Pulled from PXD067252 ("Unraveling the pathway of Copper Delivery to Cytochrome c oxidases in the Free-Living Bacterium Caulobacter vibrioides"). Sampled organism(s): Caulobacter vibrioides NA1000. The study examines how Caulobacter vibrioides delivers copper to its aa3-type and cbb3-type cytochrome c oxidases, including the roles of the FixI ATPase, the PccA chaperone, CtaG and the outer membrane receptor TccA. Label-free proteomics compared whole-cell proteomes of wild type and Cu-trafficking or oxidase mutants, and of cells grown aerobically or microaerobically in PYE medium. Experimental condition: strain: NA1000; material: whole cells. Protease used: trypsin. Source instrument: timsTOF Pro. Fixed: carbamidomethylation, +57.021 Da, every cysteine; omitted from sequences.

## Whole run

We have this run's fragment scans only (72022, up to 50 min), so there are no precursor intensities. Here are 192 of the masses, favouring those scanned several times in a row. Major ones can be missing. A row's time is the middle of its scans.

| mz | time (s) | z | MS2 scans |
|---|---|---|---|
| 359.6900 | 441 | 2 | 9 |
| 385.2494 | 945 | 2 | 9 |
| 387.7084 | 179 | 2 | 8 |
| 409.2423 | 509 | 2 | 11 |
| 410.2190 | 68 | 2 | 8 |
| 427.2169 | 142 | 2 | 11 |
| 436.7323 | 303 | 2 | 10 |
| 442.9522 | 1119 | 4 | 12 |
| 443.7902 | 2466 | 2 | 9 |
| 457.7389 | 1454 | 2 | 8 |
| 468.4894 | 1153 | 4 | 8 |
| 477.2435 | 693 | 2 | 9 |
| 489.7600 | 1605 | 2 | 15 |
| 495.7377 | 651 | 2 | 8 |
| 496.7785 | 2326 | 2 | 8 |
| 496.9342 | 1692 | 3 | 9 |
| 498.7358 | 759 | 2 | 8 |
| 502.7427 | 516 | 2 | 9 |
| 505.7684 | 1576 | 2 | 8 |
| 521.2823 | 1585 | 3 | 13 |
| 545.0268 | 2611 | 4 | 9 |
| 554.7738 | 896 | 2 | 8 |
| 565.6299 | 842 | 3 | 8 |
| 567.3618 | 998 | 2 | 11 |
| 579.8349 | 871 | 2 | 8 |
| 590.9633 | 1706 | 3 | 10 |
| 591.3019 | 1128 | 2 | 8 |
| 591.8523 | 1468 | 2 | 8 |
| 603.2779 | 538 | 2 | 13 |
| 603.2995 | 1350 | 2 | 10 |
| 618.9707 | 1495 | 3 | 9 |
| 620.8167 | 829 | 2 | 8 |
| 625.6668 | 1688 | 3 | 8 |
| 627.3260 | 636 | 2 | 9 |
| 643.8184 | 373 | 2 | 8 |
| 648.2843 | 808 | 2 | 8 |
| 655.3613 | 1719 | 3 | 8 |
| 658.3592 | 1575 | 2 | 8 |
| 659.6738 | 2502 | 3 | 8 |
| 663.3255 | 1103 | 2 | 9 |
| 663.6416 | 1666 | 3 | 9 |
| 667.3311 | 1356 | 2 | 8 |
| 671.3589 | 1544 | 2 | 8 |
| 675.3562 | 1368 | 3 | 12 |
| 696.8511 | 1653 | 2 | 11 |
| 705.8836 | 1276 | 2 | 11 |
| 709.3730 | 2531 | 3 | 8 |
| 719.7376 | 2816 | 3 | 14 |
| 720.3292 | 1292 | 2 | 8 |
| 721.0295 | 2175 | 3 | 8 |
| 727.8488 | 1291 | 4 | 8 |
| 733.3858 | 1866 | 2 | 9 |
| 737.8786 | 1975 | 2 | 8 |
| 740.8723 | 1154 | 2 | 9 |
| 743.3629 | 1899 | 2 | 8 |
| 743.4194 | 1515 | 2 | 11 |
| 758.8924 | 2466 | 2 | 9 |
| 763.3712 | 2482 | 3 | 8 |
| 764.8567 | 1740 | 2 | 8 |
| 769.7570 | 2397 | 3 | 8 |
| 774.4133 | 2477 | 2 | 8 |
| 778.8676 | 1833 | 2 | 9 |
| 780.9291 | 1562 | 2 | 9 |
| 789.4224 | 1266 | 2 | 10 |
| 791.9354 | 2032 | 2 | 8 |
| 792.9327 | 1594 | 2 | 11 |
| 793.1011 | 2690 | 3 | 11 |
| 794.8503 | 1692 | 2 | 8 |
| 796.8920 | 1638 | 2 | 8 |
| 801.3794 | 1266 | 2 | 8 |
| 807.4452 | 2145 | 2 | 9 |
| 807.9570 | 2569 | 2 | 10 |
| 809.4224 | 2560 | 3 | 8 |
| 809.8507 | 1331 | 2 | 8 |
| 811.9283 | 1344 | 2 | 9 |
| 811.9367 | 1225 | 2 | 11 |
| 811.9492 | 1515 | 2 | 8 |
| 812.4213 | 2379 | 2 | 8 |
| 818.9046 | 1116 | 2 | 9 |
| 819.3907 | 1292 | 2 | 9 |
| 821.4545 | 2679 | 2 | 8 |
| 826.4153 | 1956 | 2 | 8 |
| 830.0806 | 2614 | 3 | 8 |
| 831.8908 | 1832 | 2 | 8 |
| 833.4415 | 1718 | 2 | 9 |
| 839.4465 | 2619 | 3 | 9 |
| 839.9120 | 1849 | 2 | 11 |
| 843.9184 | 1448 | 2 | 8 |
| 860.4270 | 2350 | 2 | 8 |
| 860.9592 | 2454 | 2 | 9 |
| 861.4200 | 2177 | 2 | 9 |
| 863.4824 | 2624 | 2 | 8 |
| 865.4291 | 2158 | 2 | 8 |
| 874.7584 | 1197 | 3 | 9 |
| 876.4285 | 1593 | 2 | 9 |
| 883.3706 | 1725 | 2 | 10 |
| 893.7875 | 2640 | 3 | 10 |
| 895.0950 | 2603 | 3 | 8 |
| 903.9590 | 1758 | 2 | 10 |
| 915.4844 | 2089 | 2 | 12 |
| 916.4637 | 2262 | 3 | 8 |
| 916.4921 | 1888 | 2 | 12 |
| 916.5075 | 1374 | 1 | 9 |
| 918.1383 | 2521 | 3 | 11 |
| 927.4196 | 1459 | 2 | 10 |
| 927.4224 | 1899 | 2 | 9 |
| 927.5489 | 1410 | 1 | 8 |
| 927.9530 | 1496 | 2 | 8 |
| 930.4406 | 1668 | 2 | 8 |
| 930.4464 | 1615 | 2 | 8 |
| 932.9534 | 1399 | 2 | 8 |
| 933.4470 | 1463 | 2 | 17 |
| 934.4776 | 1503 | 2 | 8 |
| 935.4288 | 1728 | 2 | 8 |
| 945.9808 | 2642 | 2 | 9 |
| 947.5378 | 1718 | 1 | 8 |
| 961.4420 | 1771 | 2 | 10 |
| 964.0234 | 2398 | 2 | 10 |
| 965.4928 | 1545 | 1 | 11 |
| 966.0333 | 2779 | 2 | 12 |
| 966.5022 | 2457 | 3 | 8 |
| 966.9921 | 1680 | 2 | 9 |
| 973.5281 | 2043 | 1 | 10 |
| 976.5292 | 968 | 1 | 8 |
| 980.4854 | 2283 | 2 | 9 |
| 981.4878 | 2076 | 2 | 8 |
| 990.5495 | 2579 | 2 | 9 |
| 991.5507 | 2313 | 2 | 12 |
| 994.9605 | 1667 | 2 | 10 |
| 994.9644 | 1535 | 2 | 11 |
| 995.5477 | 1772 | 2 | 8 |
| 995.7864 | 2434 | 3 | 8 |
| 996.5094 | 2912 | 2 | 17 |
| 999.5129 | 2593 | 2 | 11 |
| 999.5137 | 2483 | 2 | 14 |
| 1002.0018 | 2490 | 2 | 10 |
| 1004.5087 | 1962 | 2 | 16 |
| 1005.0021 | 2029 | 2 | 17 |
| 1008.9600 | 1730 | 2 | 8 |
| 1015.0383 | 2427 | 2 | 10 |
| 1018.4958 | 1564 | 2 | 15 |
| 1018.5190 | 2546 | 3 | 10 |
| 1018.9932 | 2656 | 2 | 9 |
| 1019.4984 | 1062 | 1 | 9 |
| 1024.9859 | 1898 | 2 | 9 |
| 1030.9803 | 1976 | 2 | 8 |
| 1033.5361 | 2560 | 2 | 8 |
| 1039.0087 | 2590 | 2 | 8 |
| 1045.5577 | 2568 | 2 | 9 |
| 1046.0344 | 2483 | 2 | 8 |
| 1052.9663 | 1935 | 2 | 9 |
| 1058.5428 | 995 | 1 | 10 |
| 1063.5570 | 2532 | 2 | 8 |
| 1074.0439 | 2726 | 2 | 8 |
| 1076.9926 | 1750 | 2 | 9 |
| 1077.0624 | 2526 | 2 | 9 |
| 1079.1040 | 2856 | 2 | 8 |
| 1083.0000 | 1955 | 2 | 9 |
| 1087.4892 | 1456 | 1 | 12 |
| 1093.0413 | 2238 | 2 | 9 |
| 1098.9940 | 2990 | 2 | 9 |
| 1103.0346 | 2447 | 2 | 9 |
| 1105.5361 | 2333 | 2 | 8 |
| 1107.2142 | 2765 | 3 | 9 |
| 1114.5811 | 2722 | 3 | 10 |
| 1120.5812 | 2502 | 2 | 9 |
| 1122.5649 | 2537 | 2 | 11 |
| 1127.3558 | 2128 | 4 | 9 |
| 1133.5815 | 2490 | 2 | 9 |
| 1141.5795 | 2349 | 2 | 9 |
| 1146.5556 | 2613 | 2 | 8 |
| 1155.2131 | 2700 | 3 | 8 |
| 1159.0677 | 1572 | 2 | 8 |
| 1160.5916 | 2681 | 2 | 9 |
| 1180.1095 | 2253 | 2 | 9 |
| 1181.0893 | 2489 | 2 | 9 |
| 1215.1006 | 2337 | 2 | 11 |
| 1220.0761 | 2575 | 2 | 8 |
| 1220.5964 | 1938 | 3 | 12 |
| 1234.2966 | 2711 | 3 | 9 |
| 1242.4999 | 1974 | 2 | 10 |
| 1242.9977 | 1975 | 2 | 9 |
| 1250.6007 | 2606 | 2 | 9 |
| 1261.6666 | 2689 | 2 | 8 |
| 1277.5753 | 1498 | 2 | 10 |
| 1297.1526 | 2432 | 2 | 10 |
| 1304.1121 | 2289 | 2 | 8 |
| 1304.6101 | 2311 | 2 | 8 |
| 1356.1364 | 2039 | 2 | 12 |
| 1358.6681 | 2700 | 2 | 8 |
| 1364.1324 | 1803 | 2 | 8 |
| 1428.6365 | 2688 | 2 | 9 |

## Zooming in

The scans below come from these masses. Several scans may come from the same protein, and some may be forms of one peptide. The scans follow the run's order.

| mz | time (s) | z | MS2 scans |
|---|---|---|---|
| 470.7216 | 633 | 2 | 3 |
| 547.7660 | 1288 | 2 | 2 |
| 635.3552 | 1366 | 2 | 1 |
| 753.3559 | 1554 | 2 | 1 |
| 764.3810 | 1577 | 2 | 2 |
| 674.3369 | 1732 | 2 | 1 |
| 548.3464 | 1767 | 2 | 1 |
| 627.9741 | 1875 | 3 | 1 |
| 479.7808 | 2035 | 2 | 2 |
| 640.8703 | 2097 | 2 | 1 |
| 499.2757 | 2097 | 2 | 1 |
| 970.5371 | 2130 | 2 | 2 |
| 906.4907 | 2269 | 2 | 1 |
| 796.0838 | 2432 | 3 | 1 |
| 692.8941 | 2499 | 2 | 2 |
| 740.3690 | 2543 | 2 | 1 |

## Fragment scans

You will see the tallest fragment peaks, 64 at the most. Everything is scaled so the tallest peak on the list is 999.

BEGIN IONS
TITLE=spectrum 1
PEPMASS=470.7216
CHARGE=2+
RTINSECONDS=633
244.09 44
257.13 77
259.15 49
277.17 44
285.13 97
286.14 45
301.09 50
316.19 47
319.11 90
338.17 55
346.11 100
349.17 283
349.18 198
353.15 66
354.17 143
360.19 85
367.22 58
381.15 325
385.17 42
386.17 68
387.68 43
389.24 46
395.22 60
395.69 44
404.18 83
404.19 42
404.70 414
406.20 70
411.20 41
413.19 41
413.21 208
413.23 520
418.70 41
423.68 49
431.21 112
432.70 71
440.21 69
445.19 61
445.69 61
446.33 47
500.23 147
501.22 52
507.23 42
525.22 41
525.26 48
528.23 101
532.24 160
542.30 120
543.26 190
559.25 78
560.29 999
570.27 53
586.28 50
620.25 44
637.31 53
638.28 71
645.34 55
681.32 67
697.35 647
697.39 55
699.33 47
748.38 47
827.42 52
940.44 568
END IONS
Candidate peptides:
  DQHFHTR - 98%
Fragment assignments:
| m/z | ion |
|---|---|
| 244.09 | b2 |
| 285.13 | HF internal |
| 349.18 | y5^2 |
| 353.15 | a3 |
| 381.15 | b3 |
| 395.22 | y3-H2O |
| 404.70 | y6-NH3^2 |
| 413.19 | QHF internal |
| 413.21 | y6^2 |
| 413.23 | y3 |
| 528.23 | b4 |
| 543.26 | y4-NH3 |
| 560.29 | y4 |
| 697.35 | y5 |
| 940.44 | precursor |

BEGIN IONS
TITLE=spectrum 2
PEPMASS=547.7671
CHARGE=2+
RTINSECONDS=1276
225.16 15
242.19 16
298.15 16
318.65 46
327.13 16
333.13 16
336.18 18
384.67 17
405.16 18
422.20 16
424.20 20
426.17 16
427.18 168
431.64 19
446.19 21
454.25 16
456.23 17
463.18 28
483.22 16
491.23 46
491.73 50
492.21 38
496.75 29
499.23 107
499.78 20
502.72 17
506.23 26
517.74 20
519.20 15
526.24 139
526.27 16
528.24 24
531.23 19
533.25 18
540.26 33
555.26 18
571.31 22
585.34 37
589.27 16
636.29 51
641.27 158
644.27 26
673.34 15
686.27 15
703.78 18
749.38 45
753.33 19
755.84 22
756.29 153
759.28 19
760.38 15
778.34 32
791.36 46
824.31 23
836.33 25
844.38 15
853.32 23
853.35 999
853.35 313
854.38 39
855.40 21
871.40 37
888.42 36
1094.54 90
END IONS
Candidate peptides:
  LKPDDYMGR - 99%
Fragment assignments:
| m/z | ion |
|---|---|
| 225.16 | b2-NH3 |
| 242.19 | b2 |
| 427.18 | y7^2 |
| 491.23 | y8^2 |
| 526.24 | y4 |
| 641.27 | y5 |
| 756.29 | y6 |
| 836.33 | y7-NH3 |
| 853.35 | y7 |
| 1094.54 | precursor |

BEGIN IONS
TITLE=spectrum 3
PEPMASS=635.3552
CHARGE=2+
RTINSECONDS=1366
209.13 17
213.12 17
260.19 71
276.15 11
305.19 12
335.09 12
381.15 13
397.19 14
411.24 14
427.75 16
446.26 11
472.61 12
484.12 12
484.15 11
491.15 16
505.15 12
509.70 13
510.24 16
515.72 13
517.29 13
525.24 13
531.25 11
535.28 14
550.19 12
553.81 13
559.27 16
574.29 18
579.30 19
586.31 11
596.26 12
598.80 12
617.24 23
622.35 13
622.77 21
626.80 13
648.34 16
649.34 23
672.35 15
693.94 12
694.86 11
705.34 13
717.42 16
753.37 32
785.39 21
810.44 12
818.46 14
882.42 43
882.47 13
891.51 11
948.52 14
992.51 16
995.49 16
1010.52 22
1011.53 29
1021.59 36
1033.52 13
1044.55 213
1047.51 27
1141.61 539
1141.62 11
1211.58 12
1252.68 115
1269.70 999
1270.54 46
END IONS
Candidate peptides:
  KPPETLSGAELK - 99%
Fragment assignments:
| m/z | ion |
|---|---|
| 209.13 | b2-NH3 |
| 260.19 | y2 |
| 305.19 | b3-H2O |
| 517.29 | y5 |
| 535.28 | b5-H2O |
| 649.34 | b6-NH3 |
| 717.42 | y7 |
| 810.44 | b8 |
| 818.46 | y8 |
| 992.51 | b10-H2O |
| 1010.52 | b10 |
| 1044.55 | y10 |
| 1141.61 | y11 |
| 1269.70 | precursor |

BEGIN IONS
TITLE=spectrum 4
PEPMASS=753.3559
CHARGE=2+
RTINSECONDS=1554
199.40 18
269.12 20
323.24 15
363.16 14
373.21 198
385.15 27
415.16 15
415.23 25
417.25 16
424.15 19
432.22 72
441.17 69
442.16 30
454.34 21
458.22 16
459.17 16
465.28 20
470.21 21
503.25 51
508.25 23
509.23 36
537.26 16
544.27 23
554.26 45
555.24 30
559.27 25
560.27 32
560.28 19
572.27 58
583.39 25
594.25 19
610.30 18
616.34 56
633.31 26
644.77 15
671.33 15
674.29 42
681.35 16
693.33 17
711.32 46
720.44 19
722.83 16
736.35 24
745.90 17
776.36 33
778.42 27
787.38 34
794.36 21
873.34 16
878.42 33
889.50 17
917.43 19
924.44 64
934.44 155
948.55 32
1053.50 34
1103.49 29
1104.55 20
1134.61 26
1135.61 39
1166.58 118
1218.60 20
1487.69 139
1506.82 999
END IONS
Candidate peptides:
  EGTNGIGTCLAEQR - 99%
Fragment assignments:
| m/z | ion |
|---|---|
| 432.22 | y3 |
| 441.17 | b5-H2O |
| 442.16 | b5-NH3 |
| 503.25 | y4 |
| 544.27 | y10-NH3^2 |
| 554.26 | b6-H2O |
| 555.24 | b6-NH3 |
| 572.27 | b6 |
| 616.34 | y5 |
| 776.36 | y6 |
| 873.34 | b9-NH3 |
| 917.43 | y8-NH3 |
| 934.44 | y8 |
| 1104.55 | y10 |
| 1218.60 | y11 |
Looks chimeric with: KIVIEHLDADPEK (2+), giving y3 373.21, b4 454.34, y5 559.27, b6 720.44, y7 787.38, y8 924.44, b8 948.55

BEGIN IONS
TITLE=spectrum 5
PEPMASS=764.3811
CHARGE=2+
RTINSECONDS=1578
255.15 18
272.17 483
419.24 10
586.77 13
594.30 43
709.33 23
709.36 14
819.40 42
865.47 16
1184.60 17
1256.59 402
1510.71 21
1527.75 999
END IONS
Candidate peptides:
  GLFTEDRPQPDPR - 90%
Fragment assignments:
| m/z | ion |
|---|---|
| 255.15 | y2-NH3 |
| 272.17 | y2 |
| 419.24 | b4 |
| 594.30 | y5-H2O |
| 709.36 | y6 |
| 819.40 | b7 |
| 865.47 | y7 |
| 1256.59 | b11 |
| 1527.75 | precursor |

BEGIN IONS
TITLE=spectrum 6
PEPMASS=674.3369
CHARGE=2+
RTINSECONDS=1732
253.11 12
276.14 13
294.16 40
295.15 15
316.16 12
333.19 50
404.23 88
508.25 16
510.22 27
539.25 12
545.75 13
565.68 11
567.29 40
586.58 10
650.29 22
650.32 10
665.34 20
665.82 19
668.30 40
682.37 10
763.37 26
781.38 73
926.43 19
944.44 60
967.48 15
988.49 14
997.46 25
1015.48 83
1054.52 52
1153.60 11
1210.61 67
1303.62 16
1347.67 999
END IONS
Candidate peptides:
  HGVSEGTIYAWK - 99%
Fragment assignments:
| m/z | ion |
|---|---|
| 276.14 | b3-H2O |
| 294.16 | b3 |
| 316.16 | y2-NH3 |
| 333.19 | y2 |
| 404.23 | y3 |
| 508.25 | b10^2 |
| 510.22 | b5 |
| 567.29 | y4 |
| 650.29 | b7-H2O |
| 665.34 | precursor-H2O^2 |
| 665.82 | precursor-NH3^2 |
| 668.30 | b7 |
| 763.37 | b8-H2O |
| 781.38 | b8 |
| 926.43 | b9-H2O |
| 944.44 | b9 |
| 967.48 | y8 |
| 997.46 | b10-H2O |
| 1015.48 | b10 |
| 1054.52 | y9 |
| 1210.61 | y11 |
| 1347.67 | precursor |

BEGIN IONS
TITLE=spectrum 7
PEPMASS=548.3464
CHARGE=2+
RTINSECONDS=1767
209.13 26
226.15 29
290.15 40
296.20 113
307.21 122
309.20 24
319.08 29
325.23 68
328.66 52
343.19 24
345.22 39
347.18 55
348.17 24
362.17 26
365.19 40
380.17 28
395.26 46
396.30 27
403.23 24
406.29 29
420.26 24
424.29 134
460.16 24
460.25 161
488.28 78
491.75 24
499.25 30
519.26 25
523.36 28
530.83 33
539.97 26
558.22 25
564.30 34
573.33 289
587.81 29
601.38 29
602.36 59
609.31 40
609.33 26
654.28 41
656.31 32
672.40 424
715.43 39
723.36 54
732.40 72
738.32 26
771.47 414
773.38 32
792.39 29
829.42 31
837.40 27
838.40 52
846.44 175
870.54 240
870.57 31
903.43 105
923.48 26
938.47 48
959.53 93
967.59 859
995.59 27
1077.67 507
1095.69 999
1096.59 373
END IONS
Candidate peptides:
  KPVVVIGIDR - 99%
Fragment assignments:
| m/z | ion |
|---|---|
| 209.13 | b2-NH3 |
| 226.15 | b2 |
| 290.15 | y2 |
| 296.20 | PVV internal |
| 307.21 | b3-H2O |
| 325.23 | b3 |
| 395.26 | b8-NH3^2 |
| 403.23 | y3 |
| 406.29 | b4-H2O |
| 424.29 | b4 |
| 460.25 | y4 |
| 523.36 | b5 |
| 573.33 | y5 |
| 672.40 | y6 |
| 771.47 | y7 |
| 870.54 | y8 |
| 967.59 | y9 |
| 1095.69 | precursor |

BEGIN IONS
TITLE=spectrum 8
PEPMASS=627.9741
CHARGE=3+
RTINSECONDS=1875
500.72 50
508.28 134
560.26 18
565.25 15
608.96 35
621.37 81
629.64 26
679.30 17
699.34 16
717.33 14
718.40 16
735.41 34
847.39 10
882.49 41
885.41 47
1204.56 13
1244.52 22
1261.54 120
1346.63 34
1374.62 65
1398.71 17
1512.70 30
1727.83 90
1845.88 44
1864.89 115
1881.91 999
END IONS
Candidate peptides:
  GPSKDREDDFNLGIYR - 99%
Fragment assignments:
| m/z | ion |
|---|---|
| 500.72 | b9^2 |
| 508.28 | y4 |
| 565.25 | b10-H2O^2 |
| 621.37 | y5 |
| 679.30 | b12-NH3^2 |
| 699.34 | y11^2 |
| 718.40 | y6-NH3 |
| 735.41 | y6 |
| 882.49 | y7 |
| 885.41 | b8 |
| 1244.52 | b11-NH3 |
| 1261.54 | b11 |
| 1346.63 | a12 |
| 1374.62 | b12 |
| 1512.70 | y12 |
| 1727.83 | y14 |
| 1881.91 | precursor |

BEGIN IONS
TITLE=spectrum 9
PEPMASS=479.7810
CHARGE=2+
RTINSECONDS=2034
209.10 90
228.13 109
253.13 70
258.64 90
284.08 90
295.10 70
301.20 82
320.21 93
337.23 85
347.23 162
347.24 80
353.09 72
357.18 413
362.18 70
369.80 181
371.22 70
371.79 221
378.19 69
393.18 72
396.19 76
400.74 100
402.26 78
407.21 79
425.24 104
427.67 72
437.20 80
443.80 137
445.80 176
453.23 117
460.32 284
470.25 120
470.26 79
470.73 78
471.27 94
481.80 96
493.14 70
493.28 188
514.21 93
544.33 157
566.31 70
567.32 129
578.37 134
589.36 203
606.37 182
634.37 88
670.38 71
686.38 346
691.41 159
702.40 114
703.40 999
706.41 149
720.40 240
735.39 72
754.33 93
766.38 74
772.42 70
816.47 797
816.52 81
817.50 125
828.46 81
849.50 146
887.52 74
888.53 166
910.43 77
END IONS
Candidate peptides:
  AALNELLSK - 99%
Fragment assignments:
| m/z | ion |
|---|---|
| 347.23 | y3 |
| 357.18 | LNE internal |
| 460.32 | y4 |
| 470.26 | LNEL internal |
| 471.27 | precursor-NH3^2 |
| 589.36 | y5 |
| 686.38 | y6-NH3 |
| 703.40 | y6 |
| 816.47 | y7 |
| 887.52 | y8 |

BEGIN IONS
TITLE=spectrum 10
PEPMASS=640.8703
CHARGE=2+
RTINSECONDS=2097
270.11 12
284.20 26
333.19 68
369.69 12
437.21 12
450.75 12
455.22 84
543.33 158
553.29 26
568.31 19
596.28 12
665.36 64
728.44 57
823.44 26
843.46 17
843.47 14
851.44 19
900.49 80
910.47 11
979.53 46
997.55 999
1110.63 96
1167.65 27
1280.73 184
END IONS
Candidate peptides:
  LGLPGDGKPIWK - 99%
Fragment assignments:
| m/z | ion |
|---|---|
| 270.11 | PGD internal |
| 284.20 | b3 |
| 333.19 | y2 |
| 450.75 | y8^2 |
| 455.22 | PGDGK internal |
| 543.33 | y4 |
| 553.29 | b6 |
| 728.44 | y6 |
| 843.47 | y7 |
| 900.49 | y8 |
| 979.53 | y9-H2O |
| 997.55 | y9 |
| 1110.63 | y10 |
| 1167.65 | y11 |
| 1280.73 | precursor |

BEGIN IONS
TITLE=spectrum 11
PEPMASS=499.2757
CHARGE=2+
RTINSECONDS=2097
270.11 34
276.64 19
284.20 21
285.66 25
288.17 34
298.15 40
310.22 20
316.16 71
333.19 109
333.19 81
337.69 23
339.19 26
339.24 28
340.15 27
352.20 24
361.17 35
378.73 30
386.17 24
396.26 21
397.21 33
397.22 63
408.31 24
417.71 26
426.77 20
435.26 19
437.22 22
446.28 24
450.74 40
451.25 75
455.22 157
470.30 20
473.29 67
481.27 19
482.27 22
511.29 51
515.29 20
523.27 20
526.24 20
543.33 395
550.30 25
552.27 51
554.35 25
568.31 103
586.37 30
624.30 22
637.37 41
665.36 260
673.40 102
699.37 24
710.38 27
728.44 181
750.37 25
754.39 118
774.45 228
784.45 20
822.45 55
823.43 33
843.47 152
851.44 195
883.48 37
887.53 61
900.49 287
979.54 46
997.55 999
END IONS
Against scan 10, the neutral mass is about 283.19 Da lighter. Recurring here: that scan's y2, y4, y6, y7 and y8. Shifted by that mass: scan 10's b6 to 270.11 (b3 here).
Candidate peptides:
  PGDGKPIWK - 99%
Fragment assignments:
| m/z | ion |
|---|---|
| 270.11 | b3 |
| 276.64 | b6^2 |
| 316.16 | y2-NH3 |
| 333.19 | b7^2 |
| 333.19 | y2 |
| 339.24 | KPI internal |
| 397.22 | PIW internal |
| 417.71 | b8-NH3^2 |
| 446.28 | y3 |
| 455.22 | b5 |
| 543.33 | y4 |
| 665.36 | b7 |
| 728.44 | y6 |
| 843.47 | y7 |
| 851.44 | b8 |
| 900.49 | y8 |
| 997.55 | precursor |

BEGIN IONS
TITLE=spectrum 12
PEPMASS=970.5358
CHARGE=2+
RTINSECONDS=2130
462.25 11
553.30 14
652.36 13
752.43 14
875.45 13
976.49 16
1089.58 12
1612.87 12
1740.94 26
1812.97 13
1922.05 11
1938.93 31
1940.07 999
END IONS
Candidate peptides:
  KAPVQEVVLTGDQIDLSK - 90%
Fragment assignments:
| m/z | ion |
|---|---|
| 462.25 | y4 |
| 752.43 | b7 |
| 875.45 | y8 |
| 976.49 | y9 |
| 1089.58 | y10 |
| 1740.94 | y16 |
| 1940.07 | precursor |

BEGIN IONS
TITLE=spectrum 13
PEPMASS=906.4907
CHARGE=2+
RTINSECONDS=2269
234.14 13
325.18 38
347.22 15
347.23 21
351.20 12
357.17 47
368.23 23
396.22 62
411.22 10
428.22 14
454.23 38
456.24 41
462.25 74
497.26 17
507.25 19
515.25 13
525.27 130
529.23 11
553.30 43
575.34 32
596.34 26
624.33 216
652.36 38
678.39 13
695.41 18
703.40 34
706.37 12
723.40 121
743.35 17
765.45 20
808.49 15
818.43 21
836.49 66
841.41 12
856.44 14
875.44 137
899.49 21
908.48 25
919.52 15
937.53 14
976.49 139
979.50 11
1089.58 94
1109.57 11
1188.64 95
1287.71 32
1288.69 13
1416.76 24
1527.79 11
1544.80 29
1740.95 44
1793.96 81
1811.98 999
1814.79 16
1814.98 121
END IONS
Relative to scan 12, this peptide measures about 128.09 Da lighter. The peaks in common include scan 12's y4, y8, y9, y10 and y16. Moved by the same mass: scan 12's b7 to 624.33 (b6 here).
Candidate peptides:
  APVQEVVLTGDQIDLSK - 99%
Fragment assignments:
| m/z | ion |
|---|---|
| 234.14 | y2 |
| 325.18 | PVQ internal |
| 347.23 | y3 |
| 357.17 | VQE internal |
| 368.23 | a4 |
| 396.22 | b4 |
| 454.23 | PVQE internal |
| 456.24 | VQEV internal |
| 462.25 | y4 |
| 507.25 | b5-H2O |
| 525.27 | b5 |
| 553.30 | PVQEV internal |
| 575.34 | y5 |
| 596.34 | a6 |
| 624.33 | b6 |
| 652.36 | PVQEVV internal |
| 695.41 | a7 |
| 703.40 | y6 |
| 706.37 | b7-NH3 |
| 723.40 | b7 |
| 808.49 | a8 |
| 818.43 | y7 |
| 836.49 | b8 |
| 875.44 | y8 |
| 919.52 | b9-H2O |
| 937.53 | b9 |
| 976.49 | y9 |
| 1089.58 | y10 |
| 1109.57 | b11 |
| 1188.64 | y11 |
| 1287.71 | y12 |
| 1416.76 | y13 |
| 1527.79 | y14-NH3 |
| 1544.80 | y14 |
| 1740.95 | y16 |
| 1811.98 | precursor |

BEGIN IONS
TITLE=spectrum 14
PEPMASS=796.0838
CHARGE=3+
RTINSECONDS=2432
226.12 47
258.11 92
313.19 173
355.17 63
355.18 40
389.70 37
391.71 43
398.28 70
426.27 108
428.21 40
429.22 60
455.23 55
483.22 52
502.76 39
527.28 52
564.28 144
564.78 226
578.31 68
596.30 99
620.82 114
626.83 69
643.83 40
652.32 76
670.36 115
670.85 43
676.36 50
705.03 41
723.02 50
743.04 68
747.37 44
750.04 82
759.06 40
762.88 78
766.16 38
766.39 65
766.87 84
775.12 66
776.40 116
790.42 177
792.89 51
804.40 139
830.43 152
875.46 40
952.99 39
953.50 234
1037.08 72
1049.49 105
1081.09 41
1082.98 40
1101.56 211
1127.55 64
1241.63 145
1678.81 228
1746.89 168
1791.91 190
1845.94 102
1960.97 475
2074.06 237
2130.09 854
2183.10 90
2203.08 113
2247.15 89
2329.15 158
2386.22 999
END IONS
Candidate peptides:
  IAGALDVSSCRPGLDSLTGLVER - 90%
Fragment assignments:
| m/z | ion |
|---|---|
| 313.19 | b4 |
| 398.28 | a5 |
| 426.27 | b5 |
| 830.43 | y15^2 |
| 1101.56 | y21^2 |
| 1746.89 | y16 |
| 1845.94 | y17 |
| 1960.97 | y18 |
| 2074.06 | y19 |
| 2386.22 | precursor |

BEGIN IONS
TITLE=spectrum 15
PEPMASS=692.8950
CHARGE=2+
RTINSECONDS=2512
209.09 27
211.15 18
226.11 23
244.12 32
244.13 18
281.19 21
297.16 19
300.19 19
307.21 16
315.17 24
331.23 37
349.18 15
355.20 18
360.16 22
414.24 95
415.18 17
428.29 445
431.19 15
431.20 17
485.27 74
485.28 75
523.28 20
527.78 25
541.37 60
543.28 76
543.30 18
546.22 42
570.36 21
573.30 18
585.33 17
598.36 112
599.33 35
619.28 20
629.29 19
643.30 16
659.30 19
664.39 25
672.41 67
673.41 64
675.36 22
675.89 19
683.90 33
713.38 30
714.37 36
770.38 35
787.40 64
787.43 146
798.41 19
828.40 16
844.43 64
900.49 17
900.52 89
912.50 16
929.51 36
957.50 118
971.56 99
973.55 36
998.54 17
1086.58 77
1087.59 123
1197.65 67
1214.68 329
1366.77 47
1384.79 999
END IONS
Candidate peptides:
  GLKDALDMLPLAK - 99%
Fragment assignments:
| m/z | ion |
|---|---|
| 244.13 | KD internal |
| 281.19 | b3-H2O |
| 315.17 | KDA internal |
| 331.23 | y3 |
| 360.16 | LDM internal |
| 414.24 | b4 |
| 415.18 | DALD internal |
| 428.29 | y4 |
| 431.20 | ALDM internal |
| 485.27 | b5 |
| 527.78 | b10^2 |
| 541.37 | y5 |
| 570.36 | a6 |
| 598.36 | b6 |
| 599.33 | y11-NH3^2 |
| 664.39 | y12^2 |
| 672.41 | y6 |
| 683.90 | precursor-H2O^2 |
| 713.38 | b7 |
| 787.43 | y7 |
| 844.43 | b8 |
| 900.52 | y8 |
| 929.51 | a9 |
| 957.50 | b9 |
| 971.56 | y9 |
| 1086.58 | y10 |
| 1197.65 | y11-NH3 |
| 1214.68 | y11 |
| 1384.79 | precursor |

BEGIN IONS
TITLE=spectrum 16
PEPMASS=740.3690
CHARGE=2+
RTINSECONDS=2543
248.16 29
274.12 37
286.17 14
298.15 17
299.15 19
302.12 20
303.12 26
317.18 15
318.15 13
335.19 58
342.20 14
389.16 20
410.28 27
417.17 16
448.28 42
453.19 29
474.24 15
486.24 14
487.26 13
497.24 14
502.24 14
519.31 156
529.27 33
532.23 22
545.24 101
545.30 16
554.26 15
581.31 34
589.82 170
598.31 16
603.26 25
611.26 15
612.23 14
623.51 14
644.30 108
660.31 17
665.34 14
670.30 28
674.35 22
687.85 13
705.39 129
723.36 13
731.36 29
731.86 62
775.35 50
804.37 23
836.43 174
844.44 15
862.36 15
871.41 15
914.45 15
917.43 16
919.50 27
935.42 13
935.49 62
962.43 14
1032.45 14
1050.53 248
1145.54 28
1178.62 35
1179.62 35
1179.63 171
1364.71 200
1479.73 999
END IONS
Candidate peptides:
  DWKDVMWAISTK - 99%
Fragment assignments:
| m/z | ion |
|---|---|
| 248.16 | y2 |
| 274.12 | a2 |
| 302.12 | b2 |
| 317.18 | y3-H2O |
| 335.19 | y3 |
| 389.16 | MWA internal |
| 448.28 | y4 |
| 474.24 | KDVM internal |
| 519.31 | y5 |
| 529.27 | WKDV internal |
| 545.24 | b4 |
| 581.31 | y10-NH3^2 |
| 589.82 | y10^2 |
| 644.30 | b5 |
| 674.35 | y11-NH3^2 |
| 705.39 | y6 |
| 731.36 | precursor-H2O^2 |
| 731.86 | precursor-NH3^2 |
| 775.35 | b6 |
| 836.43 | y7 |
| 935.49 | y8 |
| 1032.45 | b8 |
| 1050.53 | y9 |
| 1145.54 | b9 |
| 1178.62 | y10 |
| 1364.71 | y11 |
| 1479.73 | precursor |

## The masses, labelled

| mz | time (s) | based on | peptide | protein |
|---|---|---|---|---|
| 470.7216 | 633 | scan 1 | DQHFHTR | AcoR-family transcriptional regulator (A0A0H3CC89) |
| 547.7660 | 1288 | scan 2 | LKPDDYMGR | recJ |
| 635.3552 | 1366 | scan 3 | KPPETLSGAELK | AcoR-family transcriptional regulator (A0A0H3CC89) |
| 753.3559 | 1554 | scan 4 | EGTNGIGTCLAEQR | AcoR-family transcriptional regulator (A0A0H3CC89) |
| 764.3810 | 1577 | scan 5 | GLFTEDRPQPDPR | recJ |
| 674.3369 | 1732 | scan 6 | HGVSEGTIYAWK | Transposase (A0A0H3CAT5) |
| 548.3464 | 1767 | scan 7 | KPVVVIGIDR | recJ |
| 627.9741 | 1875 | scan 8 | GPSKDREDDFNLGIYR | 3-polyprenyl-4-hydroxybenzoate decarboxylase (A0A0H3C3A6) |
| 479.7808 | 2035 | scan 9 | AALNELLSK | Transposase (A0A0H3CAT5) |
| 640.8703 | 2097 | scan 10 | LGLPGDGKPIWK | 3-polyprenyl-4-hydroxybenzoate decarboxylase (A0A0H3C3A6) |
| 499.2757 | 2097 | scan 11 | PGDGKPIWK | 3-polyprenyl-4-hydroxybenzoate decarboxylase (A0A0H3C3A6) |
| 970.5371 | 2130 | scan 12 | KAPVQEVVLTGDQIDLSK | 3-polyprenyl-4-hydroxybenzoate decarboxylase (A0A0H3C3A6) |
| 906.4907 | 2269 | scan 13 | APVQEVVLTGDQIDLSK | 3-polyprenyl-4-hydroxybenzoate decarboxylase (A0A0H3C3A6) |
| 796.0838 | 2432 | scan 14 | IAGALDVSSCRPGLDSLTGLVER | AcoR-family transcriptional regulator (A0A0H3CC89) |
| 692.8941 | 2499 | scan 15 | GLKDALDMLPLAK | 3-polyprenyl-4-hydroxybenzoate decarboxylase (A0A0H3C3A6) |
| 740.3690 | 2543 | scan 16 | DWKDVMWAISTK | 3-polyprenyl-4-hydroxybenzoate decarboxylase (A0A0H3C3A6) |

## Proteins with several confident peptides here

- Scans 1, 3, 4 and 14: 4 peptides of AcoR-family transcriptional regulator (CCNA_03694, A0A0H3CC89). These scans cover residues 41-52, 121-134, 141-147 and 165-187 of its 314 residues.
- Scans 2, 5 and 7: 3 peptides of Single-stranded-DNA-specific exonuclease RecJ (recJ, A0A0H3C6L4). These scans cover residues 236-248, 405-414 and 579-587 of its 606 residues.
- Scans 6 and 9: 2 peptides of Transposase (CCNA_00548, A0A0H3CAT5). These scans cover residues 31-42 and 78-86 of its 88 residues.
- Scans 8, 10, 11, 12, 13, 15 and 16: 7 peptides of 3-polyprenyl-4-hydroxybenzoate decarboxylase (CCNA_00315, A0A0H3C3A6). These scans cover residues 110-122, 134-151, 175-190, 419-430 and 498-509 of its 509 residues.